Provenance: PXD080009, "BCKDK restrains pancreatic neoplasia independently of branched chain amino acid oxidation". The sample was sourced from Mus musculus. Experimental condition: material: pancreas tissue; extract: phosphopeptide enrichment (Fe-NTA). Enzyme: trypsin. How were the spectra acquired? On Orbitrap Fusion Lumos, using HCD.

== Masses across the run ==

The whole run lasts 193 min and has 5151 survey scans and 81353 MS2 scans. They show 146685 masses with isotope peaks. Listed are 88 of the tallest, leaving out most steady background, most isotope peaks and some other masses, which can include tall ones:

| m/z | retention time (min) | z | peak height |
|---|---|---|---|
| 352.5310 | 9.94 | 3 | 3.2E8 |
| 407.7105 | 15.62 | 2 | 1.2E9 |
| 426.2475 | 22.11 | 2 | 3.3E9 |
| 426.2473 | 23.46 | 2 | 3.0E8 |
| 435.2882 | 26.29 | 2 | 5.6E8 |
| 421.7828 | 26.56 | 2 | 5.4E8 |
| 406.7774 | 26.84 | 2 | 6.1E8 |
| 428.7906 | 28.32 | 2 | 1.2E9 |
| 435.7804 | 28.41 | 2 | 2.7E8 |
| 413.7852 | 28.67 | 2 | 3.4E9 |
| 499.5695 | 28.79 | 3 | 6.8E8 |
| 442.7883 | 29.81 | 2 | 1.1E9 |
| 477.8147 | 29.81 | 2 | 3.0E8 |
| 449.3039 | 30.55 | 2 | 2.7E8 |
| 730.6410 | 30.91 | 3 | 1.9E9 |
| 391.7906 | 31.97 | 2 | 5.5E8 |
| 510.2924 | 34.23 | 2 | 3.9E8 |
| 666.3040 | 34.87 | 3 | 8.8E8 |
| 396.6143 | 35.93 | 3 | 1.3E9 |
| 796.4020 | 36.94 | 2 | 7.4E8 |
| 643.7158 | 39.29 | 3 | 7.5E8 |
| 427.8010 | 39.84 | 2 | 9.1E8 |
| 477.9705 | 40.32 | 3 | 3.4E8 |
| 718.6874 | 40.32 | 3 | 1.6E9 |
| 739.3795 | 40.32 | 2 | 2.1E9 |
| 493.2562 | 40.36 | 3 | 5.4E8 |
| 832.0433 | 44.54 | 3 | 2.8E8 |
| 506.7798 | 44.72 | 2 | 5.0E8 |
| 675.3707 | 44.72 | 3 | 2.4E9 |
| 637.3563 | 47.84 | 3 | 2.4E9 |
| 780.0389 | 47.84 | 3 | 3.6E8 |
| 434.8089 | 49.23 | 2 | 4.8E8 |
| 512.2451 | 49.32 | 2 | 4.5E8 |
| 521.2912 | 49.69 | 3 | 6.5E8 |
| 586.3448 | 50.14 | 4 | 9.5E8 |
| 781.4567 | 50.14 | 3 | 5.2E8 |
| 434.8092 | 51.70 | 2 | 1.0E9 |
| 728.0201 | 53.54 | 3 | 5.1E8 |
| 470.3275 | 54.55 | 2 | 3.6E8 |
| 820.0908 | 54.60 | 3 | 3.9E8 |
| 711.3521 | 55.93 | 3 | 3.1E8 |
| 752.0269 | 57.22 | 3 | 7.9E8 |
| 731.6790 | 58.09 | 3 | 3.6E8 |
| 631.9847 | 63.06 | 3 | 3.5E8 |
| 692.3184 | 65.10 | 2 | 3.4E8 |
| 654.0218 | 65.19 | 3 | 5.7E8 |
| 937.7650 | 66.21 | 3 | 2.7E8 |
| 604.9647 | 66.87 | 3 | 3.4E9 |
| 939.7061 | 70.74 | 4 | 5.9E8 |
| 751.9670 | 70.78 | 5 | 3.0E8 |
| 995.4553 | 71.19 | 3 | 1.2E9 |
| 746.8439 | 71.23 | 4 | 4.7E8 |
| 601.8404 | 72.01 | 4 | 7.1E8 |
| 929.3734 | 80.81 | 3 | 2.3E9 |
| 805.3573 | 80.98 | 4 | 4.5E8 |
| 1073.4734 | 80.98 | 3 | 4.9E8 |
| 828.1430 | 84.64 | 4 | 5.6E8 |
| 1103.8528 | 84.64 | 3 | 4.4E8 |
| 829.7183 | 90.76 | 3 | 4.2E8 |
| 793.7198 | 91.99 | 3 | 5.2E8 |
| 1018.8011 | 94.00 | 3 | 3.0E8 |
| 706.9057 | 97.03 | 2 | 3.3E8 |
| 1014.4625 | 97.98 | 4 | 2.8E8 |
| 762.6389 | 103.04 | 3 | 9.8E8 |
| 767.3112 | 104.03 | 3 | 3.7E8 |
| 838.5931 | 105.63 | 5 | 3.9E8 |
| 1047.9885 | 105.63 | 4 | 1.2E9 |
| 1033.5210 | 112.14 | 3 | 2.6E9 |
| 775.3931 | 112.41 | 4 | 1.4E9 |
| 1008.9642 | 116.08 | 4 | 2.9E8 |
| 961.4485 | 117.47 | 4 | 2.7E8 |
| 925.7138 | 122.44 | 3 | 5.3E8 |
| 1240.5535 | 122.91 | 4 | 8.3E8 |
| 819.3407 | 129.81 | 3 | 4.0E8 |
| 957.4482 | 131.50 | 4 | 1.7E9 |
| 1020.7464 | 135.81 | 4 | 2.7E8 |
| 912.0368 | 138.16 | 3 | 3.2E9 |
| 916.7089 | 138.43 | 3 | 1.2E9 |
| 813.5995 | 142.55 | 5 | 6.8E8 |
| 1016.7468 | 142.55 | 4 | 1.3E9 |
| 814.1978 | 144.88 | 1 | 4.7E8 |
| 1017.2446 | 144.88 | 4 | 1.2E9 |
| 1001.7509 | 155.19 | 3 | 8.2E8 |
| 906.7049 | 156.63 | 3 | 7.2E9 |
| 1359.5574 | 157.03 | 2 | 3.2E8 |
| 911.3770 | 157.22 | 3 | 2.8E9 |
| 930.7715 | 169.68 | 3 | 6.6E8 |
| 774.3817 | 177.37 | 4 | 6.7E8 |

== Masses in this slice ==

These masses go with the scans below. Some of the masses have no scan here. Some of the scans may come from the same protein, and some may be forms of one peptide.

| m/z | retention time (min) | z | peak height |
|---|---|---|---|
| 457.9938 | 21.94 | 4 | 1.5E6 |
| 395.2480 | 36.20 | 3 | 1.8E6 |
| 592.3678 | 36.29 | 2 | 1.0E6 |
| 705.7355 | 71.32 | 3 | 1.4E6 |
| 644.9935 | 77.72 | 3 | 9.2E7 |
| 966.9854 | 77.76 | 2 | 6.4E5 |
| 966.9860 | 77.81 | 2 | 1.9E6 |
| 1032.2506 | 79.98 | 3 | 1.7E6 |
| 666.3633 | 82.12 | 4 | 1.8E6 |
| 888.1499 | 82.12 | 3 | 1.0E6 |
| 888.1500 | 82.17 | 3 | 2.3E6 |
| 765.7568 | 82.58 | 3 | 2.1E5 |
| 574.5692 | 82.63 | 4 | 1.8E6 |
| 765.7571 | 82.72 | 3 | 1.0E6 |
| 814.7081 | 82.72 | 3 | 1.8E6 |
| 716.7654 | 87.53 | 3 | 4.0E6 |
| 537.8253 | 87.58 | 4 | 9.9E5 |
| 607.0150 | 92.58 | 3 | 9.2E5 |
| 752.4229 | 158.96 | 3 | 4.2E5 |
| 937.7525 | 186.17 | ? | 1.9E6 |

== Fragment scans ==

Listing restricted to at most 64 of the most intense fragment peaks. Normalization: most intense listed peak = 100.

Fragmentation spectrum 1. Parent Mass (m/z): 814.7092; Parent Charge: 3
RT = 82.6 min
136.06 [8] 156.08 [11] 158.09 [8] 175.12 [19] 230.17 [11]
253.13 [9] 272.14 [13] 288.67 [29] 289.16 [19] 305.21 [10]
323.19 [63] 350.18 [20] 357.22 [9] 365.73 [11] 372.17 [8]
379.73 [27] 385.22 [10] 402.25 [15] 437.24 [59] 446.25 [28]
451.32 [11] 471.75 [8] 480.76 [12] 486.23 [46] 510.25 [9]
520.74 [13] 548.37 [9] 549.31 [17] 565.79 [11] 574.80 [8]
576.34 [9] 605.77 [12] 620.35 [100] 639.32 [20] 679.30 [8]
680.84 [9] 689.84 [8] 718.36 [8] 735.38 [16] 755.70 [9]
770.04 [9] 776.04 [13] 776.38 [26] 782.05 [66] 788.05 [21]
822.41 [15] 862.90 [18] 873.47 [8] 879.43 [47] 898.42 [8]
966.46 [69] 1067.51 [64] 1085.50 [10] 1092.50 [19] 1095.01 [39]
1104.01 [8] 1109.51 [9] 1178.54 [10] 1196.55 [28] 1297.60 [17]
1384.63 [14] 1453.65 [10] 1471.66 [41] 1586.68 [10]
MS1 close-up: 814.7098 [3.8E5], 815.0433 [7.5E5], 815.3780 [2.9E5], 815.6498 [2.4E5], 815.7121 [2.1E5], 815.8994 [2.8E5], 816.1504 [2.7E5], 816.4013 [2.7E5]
Marked peaks: 175.12 is y1 +R, 289.16 is y3 +GG, 402.25 is y4 +L, 549.31 is y5 +F, 620.35 is y6 +A, 735.38 is y7 +D, 822.41 is y8 +S, 879.43 is y9 +G, 966.46 is y10 +S, 1067.51 is y11 +T, 1196.55 is y12 +E, 1297.60 is y13 +T, 1384.63 is y14 +S, 1471.66 is y15 +S, 1586.68 is y16 +D, 576.34 is b2 +(+304.21)-RD, 288.67 is b2^2, 372.17 is b3^2 +S(+79.97), 486.23 is b5^2 +LD, 158.09 is y1-NH3, 272.14 is y3-NH3, 385.22 is y4-NH3, 718.36 is y7-NH3, 1178.54 is y12-H2O, 1453.65 is y15-H2O, 323.19 is b3-H3PO4^2, 379.73 is b4-H3PO4^2, 873.47 is b5-H3PO4, 437.24 is b5-H3PO4^2, 480.76 is b6-H3PO4^2, 520.74 is b6-H2O^2, 574.80 is b8-H3PO4^2, 639.32 is b9-H3PO4^2, 679.30 is b9-H2O^2, 689.84 is b10-H3PO4^2, 862.90 is b14-H3PO4^2, 898.42 is b15-H3PO4^2, 782.05 is precursor-H3PO4^3, 305.21 is tag ion
Putative IDs: {"(+304.21)-RDS(+79.97)LDSSTETSGSDAFLGGR": 0.99}
From: TBC1 domain family, member 30 (Tbc1d30, A0A1W2P853)

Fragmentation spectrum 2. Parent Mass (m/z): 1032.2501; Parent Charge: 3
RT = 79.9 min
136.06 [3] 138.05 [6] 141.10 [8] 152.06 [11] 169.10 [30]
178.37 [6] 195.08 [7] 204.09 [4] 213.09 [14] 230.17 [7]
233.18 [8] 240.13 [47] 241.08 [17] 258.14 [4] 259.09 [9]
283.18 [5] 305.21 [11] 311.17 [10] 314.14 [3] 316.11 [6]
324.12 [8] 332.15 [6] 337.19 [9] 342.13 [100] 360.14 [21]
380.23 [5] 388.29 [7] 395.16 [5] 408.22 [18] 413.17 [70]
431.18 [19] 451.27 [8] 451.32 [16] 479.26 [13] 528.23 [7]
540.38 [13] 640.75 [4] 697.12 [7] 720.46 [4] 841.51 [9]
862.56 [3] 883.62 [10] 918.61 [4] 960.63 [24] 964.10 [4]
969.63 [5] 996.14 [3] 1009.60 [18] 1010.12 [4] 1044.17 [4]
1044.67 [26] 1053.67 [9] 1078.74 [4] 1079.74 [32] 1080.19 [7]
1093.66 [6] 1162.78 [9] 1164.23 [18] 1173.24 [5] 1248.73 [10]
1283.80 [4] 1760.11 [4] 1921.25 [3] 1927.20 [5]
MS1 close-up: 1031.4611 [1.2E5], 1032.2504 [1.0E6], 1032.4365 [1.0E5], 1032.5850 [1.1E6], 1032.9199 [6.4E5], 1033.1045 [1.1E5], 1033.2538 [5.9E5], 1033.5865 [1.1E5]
Marked peaks: 451.32 is y1 +K(+304.21), 883.62 is y2 +K(+304.21), 1079.74 is y4 +PV, 540.38 is y4^2, 1093.66 is y11^2, 259.09 is b2 +(+42.01)-SE, 360.14 is b3 +T, 431.18 is b4 +A, 528.23 is b5 +P, 1162.78 is y5-H3PO4, 862.56 is y7-H3PO4^2, 960.63 is y9-H3PO4^2, 996.14 is y10-H3PO4^2, 1044.67 is y11-H3PO4^2, 1080.19 is y12-H3PO4^2, 1164.23 is y14-H3PO4^2, 1283.80 is y17-H3PO4^2, 241.08 is b2-H2O, 342.13 is b3-H2O, 413.17 is b4-H2O, 332.15 is a3, 141.10 is int(AP-CO), 169.10 is int(AP), 240.13 is int(APA), 311.17 is int(APAA), 337.19 is int(PAAP), 408.22 is int(PAAPA), 479.26 is int(PAAPAA), 305.21 is tag ion
Putative IDs: {"(+42.01)-SETAPAAPAAPAPVEK(+304.21)T(+79.97)PVK(+304.21)K(+304.21)": 0.99}
From: Histone H1.3 (H1-3, P43277)

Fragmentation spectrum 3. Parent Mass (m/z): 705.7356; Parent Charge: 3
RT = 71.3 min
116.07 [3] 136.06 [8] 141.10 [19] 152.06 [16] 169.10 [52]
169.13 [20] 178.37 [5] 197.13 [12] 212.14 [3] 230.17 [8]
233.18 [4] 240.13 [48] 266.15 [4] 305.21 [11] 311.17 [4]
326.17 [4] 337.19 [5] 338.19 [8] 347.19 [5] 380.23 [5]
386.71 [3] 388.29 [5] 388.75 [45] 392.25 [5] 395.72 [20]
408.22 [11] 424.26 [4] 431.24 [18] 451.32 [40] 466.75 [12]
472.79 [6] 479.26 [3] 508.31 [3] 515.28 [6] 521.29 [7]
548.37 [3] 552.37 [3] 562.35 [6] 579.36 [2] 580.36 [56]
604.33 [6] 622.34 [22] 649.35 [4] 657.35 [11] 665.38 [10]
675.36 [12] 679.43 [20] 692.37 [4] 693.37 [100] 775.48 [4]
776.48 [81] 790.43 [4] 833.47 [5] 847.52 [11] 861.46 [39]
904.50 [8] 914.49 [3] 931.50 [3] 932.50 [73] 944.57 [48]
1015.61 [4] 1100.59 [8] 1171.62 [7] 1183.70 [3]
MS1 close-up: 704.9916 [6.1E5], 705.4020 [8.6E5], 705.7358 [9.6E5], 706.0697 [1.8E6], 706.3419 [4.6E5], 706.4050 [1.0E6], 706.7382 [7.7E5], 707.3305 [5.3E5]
Marked peaks: 451.32 is y1 +K(+304.21), 580.36 is y2 +E, 679.43 is y3 +V, 776.48 is y4 +P, 388.75 is y4^2, 847.52 is y5 +A, 424.26 is y5^2, 944.57 is y6 +P, 472.79 is y6^2, 1015.61 is y7 +A, 508.31 is y7^2, 1183.70 is y9 +PA, 392.25 is b1 +(+304.21)-S, 521.29 is b2 +E, 622.34 is b3 +T, 693.37 is b4 +A, 790.43 is b5 +P, 861.46 is b6 +A, 932.50 is b7 +A, 1100.59 is b9 +PA, 1171.62 is b10 +A, 562.35 is y2-H2O, 380.23 is y4-NH3^2, 604.33 is b3-H2O, 675.36 is b4-H2O, 914.49 is b7-H2O, 665.38 is a4, 833.47 is a6, 904.50 is a7, 141.10 is int(AP-CO), 169.10 is int(AP), 169.13 is int(PV-CO), 197.13 is int(PV), 240.13 is int(APA), 266.15 is int(PAP), 311.17 is int(APAA), 326.17 is int(PVE), 337.19 is int(PAAP), 408.22 is int(PAAPA), 479.26 is int(PAAPAA), 305.21 is tag ion
Putative IDs: {"(+304.21)-SETAPAAPAAPAPVEK(+304.21)": 0.99}
From: Histone H1.3 (H1-3, P43277)

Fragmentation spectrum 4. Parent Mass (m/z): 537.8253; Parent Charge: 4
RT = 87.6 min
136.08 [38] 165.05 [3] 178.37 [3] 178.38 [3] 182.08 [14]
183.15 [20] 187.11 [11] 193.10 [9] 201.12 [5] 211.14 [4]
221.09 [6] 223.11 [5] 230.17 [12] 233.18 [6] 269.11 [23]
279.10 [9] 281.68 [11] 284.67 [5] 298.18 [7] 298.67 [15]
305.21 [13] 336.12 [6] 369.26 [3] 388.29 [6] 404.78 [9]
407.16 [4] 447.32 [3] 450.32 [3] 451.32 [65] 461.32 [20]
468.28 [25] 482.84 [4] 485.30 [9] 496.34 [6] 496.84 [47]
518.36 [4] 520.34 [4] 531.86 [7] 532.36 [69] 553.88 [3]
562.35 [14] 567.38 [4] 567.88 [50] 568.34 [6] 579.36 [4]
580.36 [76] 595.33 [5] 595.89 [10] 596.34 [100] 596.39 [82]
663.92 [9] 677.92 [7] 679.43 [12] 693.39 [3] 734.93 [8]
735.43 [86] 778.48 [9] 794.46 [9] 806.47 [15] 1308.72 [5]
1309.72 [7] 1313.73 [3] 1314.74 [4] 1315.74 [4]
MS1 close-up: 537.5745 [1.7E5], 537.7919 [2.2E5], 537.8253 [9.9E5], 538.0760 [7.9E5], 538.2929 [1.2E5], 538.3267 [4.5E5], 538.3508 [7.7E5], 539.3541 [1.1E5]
Marked peaks: 451.32 is y1 +K(+304.21), 580.36 is y2 +E, 679.43 is y3 +V, 794.46 is y4 +D, 369.26 is b1^2 +(+304.21)-K(+304.21), 404.78 is b2^2 +A, 461.32 is b3^2 +L, 496.84 is b4^2 +A, 532.36 is b5^2 +A, 567.88 is b6^2 +A, 596.39 is b7^2 +G, 677.92 is b8^2 +Y, 735.43 is b9^2 +D, 562.35 is y2-H2O, 281.68 is y2-H2O^2, 193.10 is int(GY-CO), 221.09 is int(GY), 279.10 is int(YD), 336.12 is int(GYD), 407.16 is int(AGYD), 136.08 is imm. Y, 305.21 is tag ion
Putative IDs: {"(+304.21)-K(+304.21)ALAAAGYDVEK(+304.21)": 0.99}
From: Histone H1.3 (H1-3, P43277) (or a close relative)

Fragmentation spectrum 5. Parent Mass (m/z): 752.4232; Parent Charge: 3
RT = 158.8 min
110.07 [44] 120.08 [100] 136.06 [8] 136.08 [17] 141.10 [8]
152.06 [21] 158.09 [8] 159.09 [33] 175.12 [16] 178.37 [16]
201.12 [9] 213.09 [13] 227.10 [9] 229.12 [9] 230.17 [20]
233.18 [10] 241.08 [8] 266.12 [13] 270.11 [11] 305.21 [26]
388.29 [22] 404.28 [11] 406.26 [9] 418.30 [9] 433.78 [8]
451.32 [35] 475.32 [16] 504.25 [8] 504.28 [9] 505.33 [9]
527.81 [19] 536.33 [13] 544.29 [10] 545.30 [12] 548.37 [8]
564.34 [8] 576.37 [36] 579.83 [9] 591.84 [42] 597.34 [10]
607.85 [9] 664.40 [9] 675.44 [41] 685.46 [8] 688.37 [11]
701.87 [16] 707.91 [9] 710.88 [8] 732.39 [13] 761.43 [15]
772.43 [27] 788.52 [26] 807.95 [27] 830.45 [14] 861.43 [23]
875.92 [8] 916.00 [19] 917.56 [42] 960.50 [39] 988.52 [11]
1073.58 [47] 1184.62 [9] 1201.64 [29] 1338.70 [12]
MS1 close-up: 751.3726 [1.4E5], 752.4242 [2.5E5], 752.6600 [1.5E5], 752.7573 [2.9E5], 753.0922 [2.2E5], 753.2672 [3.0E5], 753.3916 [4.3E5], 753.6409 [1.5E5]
Marked peaks: 175.12 is y1 +R, 504.28 is y4 +ETV, 732.39 is y6 +VE, 861.43 is y7 +E, 960.50 is y8 +V, 1073.58 is y9 +L, 1201.64 is y10 +Q, 1338.70 is y11 +H, 406.26 is b1 +(+304.21)-T, 505.33 is b2 +V, 576.37 is b3 +A, 675.44 is b4 +V, 788.52 is b5 +L, 917.56 is b6 +E, 527.81 is b7^2 +H, 591.84 is b8^2 +Q, 158.09 is y1-NH3, 1184.62 is y10-NH3, 548.37 is a3, 201.12 is int(TV), 229.12 is int(VE), 266.12 is int(HQ), 110.07 is imm. H, 305.21 is tag ion
Putative IDs: {"(+304.21)-TVAVLEHQLVEVEETVR": 0.99}
From: Tripartite motif-containing protein 72 (Trim72, Q1XH17)

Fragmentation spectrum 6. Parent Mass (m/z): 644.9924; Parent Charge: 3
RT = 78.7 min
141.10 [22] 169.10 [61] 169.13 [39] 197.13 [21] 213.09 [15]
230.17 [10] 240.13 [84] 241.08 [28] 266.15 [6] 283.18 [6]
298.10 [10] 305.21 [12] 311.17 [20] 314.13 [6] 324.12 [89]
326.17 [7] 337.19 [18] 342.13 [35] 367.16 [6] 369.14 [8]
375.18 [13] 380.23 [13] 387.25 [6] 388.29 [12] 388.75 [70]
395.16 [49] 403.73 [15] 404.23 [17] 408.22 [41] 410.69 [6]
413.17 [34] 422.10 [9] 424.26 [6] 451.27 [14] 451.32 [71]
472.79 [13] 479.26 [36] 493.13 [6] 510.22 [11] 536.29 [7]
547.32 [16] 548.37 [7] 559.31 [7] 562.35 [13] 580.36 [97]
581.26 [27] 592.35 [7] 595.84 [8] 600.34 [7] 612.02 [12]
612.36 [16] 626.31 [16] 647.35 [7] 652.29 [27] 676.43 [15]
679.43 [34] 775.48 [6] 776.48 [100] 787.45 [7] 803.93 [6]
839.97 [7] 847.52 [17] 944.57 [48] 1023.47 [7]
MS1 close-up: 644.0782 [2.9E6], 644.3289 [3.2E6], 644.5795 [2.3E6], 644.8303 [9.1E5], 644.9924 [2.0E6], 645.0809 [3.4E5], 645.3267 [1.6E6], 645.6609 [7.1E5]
Relative to scan 3, the neutral mass is about 182.23 Da lighter. Shared peaks include that scan's y2, y3, y4, y4^2, y5, y5^2, y6 and y6^2.
Marked peaks: 451.32 is y1 +K(+304.21), 580.36 is y2 +E, 679.43 is y3 +V, 776.48 is y4 +P, 388.75 is y4^2, 847.52 is y5 +A, 424.26 is y5^2, 944.57 is y6 +P, 472.79 is y6^2, 592.35 is y9^2 +PAA, 562.35 is y2-H2O, 380.23 is y4-NH3^2, 241.08 is b2-H3PO4, 342.13 is b3-H3PO4, 422.10 is b3-H2O, 413.17 is b4-H3PO4, 493.13 is b4-H2O, 510.22 is b5-H3PO4, 581.26 is b6-H3PO4, 652.29 is b7-H3PO4, 141.10 is int(AP-CO), 169.10 is int(AP), 169.13 is int(PV-CO), 197.13 is int(PV), 240.13 is int(APA), 266.15 is int(PAP), 311.17 is int(APAA), 326.17 is int(PVE), 337.19 is int(PAAP), 408.22 is int(PAAPA), 479.26 is int(PAAPAA), 305.21 is tag ion
Putative IDs: {"(+42.01)-S(+79.97)ETAPAAPAAPAPVEK(+304.21)": 0.95}
From: Histone H1.3 (H1-3, P43277)

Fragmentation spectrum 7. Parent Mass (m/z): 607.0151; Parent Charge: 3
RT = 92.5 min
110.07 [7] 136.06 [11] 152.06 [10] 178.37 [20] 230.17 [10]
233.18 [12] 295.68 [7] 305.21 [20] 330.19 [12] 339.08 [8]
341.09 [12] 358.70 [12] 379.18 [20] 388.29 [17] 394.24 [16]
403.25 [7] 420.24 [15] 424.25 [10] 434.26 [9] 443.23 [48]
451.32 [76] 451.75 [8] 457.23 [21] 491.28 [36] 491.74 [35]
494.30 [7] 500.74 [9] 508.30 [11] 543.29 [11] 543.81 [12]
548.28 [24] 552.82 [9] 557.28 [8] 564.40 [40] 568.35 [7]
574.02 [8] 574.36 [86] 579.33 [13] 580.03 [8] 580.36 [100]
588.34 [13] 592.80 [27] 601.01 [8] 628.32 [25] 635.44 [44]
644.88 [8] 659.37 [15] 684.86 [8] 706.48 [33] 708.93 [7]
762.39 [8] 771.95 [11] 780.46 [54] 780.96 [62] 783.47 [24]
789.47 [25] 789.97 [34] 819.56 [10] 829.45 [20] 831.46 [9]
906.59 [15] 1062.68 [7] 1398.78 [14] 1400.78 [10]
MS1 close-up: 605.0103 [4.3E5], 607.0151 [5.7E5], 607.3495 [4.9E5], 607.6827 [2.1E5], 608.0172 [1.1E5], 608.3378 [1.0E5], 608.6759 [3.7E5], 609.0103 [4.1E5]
Marked peaks: 451.32 is y1 +K(+304.21), 564.40 is y2 +L, 635.44 is y3 +A, 706.48 is y4 +A, 819.56 is y5 +L, 906.59 is y6 +S, 1062.68 is y8 +GV, 434.26 is b1 +(+304.21)-E, 295.68 is b2^2 +R, 379.18 is b3^2 +S(+79.97), 457.23 is b5^2 +GV, 500.74 is b6^2 +S, 557.28 is b7^2 +L, 592.80 is b8^2 +A, 628.32 is b9^2 +A, 684.86 is b10^2 +L, 330.19 is b3-H3PO4^2, 358.70 is b4-H3PO4^2, 451.75 is b6-H3PO4^2, 491.74 is b6-H2O^2, 508.30 is b7-H3PO4^2, 548.28 is b7-H2O^2, 543.81 is b8-H3PO4^2, 579.33 is b9-H3PO4^2, 574.36 is precursor-H3PO4^3, 601.01 is precursor-H2O^3, 305.21 is tag ion
Putative IDs: {"(+304.21)-ERS(+79.97)GVSLAALK(+304.21)": 0.99}
From: Histone H1.3 (H1-3, P43277) (or a close relative)

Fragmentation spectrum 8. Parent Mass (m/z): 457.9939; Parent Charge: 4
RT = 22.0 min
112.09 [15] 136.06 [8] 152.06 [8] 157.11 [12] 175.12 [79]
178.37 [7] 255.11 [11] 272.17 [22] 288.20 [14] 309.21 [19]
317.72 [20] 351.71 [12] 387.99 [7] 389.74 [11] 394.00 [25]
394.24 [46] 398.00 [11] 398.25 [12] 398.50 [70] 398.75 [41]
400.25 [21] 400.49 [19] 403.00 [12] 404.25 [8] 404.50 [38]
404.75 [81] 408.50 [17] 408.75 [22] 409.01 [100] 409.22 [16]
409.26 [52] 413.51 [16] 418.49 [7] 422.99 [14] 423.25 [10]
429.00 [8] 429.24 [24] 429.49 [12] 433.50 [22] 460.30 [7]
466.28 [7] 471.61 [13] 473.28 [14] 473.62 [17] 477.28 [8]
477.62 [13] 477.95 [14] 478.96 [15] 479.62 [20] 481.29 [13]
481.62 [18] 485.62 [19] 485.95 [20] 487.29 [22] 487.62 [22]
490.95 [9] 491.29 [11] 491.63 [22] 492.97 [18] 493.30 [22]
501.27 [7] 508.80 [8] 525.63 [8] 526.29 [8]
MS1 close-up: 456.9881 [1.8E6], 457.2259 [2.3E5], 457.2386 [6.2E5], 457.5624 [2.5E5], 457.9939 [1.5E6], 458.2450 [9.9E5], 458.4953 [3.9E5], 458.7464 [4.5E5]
Marked peaks: none
Putative IDs: no peptide assigned

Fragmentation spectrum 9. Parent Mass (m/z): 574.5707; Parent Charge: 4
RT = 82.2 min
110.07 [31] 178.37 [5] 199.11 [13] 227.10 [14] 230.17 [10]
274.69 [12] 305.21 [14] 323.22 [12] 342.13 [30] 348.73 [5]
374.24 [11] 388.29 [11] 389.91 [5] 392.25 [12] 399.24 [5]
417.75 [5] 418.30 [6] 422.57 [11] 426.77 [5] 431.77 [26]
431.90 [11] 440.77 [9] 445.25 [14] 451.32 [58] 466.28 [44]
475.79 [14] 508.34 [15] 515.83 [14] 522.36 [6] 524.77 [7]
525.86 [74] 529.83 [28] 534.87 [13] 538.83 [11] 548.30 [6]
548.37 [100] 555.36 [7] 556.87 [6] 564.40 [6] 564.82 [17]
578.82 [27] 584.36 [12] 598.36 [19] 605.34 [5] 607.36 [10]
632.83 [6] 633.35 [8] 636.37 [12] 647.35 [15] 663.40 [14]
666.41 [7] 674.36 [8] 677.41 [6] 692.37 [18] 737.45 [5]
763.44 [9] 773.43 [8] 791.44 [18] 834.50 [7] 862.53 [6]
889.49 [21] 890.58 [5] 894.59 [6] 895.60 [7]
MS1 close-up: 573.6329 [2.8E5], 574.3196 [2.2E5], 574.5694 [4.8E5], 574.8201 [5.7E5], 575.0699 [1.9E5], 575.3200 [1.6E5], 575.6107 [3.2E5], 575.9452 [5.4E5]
Marked peaks: 451.32 is y1 +K(+304.21), 556.87 is y4^2 +QTK(+304.21), 392.25 is b1 +(+304.21)-S, 636.37 is b3 +PF, 773.43 is y8-NH3^2, 305.21 is tag ion
Putative IDs: {"(+304.21)-SPFPGS(+79.97)PEQTK(+304.21)K(+304.21)": 0.90}
From: tRNA (guanine-N(7)-)-methyltransferase non-catalytic subunit WDR4 (Wdr4, Q9EP82)

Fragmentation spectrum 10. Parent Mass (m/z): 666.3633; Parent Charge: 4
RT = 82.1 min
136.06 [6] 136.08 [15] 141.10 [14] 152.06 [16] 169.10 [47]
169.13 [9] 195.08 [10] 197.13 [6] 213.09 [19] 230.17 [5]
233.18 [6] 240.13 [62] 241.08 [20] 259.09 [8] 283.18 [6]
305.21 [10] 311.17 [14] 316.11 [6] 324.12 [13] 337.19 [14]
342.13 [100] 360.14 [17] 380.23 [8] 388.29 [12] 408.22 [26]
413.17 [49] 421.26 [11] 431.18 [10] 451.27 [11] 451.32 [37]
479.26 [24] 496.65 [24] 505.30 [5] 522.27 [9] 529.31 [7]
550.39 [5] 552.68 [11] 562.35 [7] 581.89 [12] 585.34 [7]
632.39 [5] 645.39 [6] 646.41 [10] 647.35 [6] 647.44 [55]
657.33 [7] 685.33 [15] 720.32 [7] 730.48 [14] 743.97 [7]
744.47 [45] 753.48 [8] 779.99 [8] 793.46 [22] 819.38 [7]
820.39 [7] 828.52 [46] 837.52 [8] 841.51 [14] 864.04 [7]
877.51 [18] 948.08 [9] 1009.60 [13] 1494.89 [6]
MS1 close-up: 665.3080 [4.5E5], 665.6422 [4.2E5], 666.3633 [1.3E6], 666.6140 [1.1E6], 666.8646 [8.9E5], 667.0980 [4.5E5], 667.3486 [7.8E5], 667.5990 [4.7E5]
Compared with scan 2, this peptide measures about 432.30 Da lighter. Recurring here: that scan's b2, b3, b4 and y1. Shifted by that mass, divided by the ion's charge: scan 2's y4 to 647.44 (y3 here), y11^2 to 877.51 (y10^2 here).
Marked peaks: 451.32 is y1 +K(+304.21), 550.39 is y2 +V, 647.44 is y3 +P, 793.46 is y8^2, 529.31 is y8^3, 877.51 is y10^2 +PA, 585.34 is y10^3, 259.09 is b2 +(+42.01)-SE, 360.14 is b3 +T, 431.18 is b4 +A, 730.48 is y4-H3PO4, 581.89 is y5-H3PO4^2, 646.41 is y6-H3PO4^2, 744.47 is y8-H3PO4^2, 779.99 is y9-H3PO4^2, 828.52 is y10-H3PO4^2, 864.04 is y11-H3PO4^2, 948.08 is y13-H3PO4^2, 241.08 is b2-H2O, 342.13 is b3-H2O, 413.17 is b4-H2O, 820.39 is b9-H2O, 141.10 is int(AP-CO), 169.10 is int(AP), 169.13 is int(PV-CO), 197.13 is int(PV), 240.13 is int(APA), 311.17 is int(APAA), 337.19 is int(PAAP), 408.22 is int(PAAPA), 479.26 is int(PAAPAA), 562.35 is int(EK(+304.21)), 305.21 is tag ion
Putative IDs: {"(+42.01)-SETAPAAPAAPAPVEK(+304.21)T(+79.97)PVK(+304.21)": 0.99}
From: Histone H1.3 (H1-3, P43277)

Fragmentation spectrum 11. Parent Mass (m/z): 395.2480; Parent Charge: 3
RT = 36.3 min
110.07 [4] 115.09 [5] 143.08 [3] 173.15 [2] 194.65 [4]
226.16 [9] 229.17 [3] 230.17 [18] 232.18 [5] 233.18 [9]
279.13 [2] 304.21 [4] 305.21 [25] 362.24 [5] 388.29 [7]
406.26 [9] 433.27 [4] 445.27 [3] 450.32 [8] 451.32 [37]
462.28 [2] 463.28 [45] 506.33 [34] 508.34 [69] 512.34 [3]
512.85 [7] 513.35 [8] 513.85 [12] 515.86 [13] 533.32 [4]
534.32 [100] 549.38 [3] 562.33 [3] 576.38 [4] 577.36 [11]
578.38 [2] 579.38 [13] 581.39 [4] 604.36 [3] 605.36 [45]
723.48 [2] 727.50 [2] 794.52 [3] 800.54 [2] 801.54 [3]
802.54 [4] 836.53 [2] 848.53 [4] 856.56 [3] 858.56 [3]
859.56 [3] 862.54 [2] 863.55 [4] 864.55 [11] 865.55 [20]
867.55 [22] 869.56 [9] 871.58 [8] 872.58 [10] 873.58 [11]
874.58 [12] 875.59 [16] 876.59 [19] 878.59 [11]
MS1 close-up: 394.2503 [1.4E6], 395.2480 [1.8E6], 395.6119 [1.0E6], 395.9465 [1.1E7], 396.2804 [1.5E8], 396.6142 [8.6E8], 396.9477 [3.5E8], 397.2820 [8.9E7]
Marked peaks: 451.32 is y1 +K(+304.21), 226.16 is y1^2, 508.34 is y2 +G, 579.38 is y3 +A, 406.26 is b1 +(+304.21)-T, 463.28 is b2 +G, 534.32 is b3 +A, 605.36 is b4 +A, 445.27 is b2-H2O, 506.33 is a3, 577.36 is a4, 115.09 is int(AA-CO), 143.08 is int(AA), 305.21 is tag ion
Putative IDs: {"(+304.21)-TGAAAGK(+304.21)": 0.99}
From: Histone H1.3 (H1-3, P43277)

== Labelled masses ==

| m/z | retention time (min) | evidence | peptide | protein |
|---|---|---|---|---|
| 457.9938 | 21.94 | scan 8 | not assigned | - |
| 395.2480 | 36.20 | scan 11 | (+304.21)-TGAAAGK(+304.21) | H1-3 |
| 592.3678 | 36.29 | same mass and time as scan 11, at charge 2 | (+304.21)-TGAAAGK(+304.21) | H1-3 |
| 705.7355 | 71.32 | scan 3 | (+304.21)-SETAPAAPAAPAPVEK(+304.21) | H1-3 |
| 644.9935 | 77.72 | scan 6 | (+42.01)-S(+79.97)ETAPAAPAAPAPVEK(+304.21) | H1-3 |
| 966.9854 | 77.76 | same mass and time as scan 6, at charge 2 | (+42.01)-S(+79.97)ETAPAAPAAPAPVEK(+304.21) | H1-3 |
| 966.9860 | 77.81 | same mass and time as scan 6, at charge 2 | (+42.01)-S(+79.97)ETAPAAPAAPAPVEK(+304.21) | H1-3 |
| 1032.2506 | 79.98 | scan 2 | (+42.01)-SETAPAAPAAPAPVEK(+304.21)T(+79.97)PVK(+304.21)K(+304.21) | H1-3 |
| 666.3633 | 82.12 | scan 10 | (+42.01)-SETAPAAPAAPAPVEK(+304.21)T(+79.97)PVK(+304.21) | H1-3 |
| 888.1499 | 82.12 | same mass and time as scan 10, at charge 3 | (+42.01)-SETAPAAPAAPAPVEK(+304.21)T(+79.97)PVK(+304.21) | H1-3 |
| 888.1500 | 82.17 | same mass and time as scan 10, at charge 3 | (+42.01)-SETAPAAPAAPAPVEK(+304.21)T(+79.97)PVK(+304.21) | H1-3 |
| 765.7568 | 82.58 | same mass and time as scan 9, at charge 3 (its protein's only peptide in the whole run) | (+304.21)-SPFPGS(+79.97)PEQTK(+304.21)K(+304.21) | Wdr4 (rests on one peptide) |
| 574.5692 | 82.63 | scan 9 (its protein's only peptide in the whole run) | (+304.21)-SPFPGS(+79.97)PEQTK(+304.21)K(+304.21) | Wdr4 (rests on one peptide) |
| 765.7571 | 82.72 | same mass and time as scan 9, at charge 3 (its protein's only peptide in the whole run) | (+304.21)-SPFPGS(+79.97)PEQTK(+304.21)K(+304.21) | Wdr4 (rests on one peptide) |
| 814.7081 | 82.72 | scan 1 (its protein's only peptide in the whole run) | (+304.21)-RDS(+79.97)LDSSTETSGSDAFLGGR | Tbc1d30 (rests on one peptide) |
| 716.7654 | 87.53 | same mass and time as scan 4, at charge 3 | (+304.21)-K(+304.21)ALAAAGYDVEK(+304.21) | H1-3 (or a close relative) |
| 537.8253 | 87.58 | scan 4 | (+304.21)-K(+304.21)ALAAAGYDVEK(+304.21) | H1-3 (or a close relative) |
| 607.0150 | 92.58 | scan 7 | (+304.21)-ERS(+79.97)GVSLAALK(+304.21) | H1-3 (or a close relative) |
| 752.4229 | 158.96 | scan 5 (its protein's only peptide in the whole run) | (+304.21)-TVAVLEHQLVEVEETVR | Trim72 (rests on one peptide) |
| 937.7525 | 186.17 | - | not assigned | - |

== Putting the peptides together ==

- Scans 2, 3, 4, 6, 7, 10 and 11: 6 peptides of Histone H1.3 (H1-3, P43277). These scans cover residues 2-22, 27-33 and 54-76 of its 221 residues. 2 of the peptides could also come from a close relative.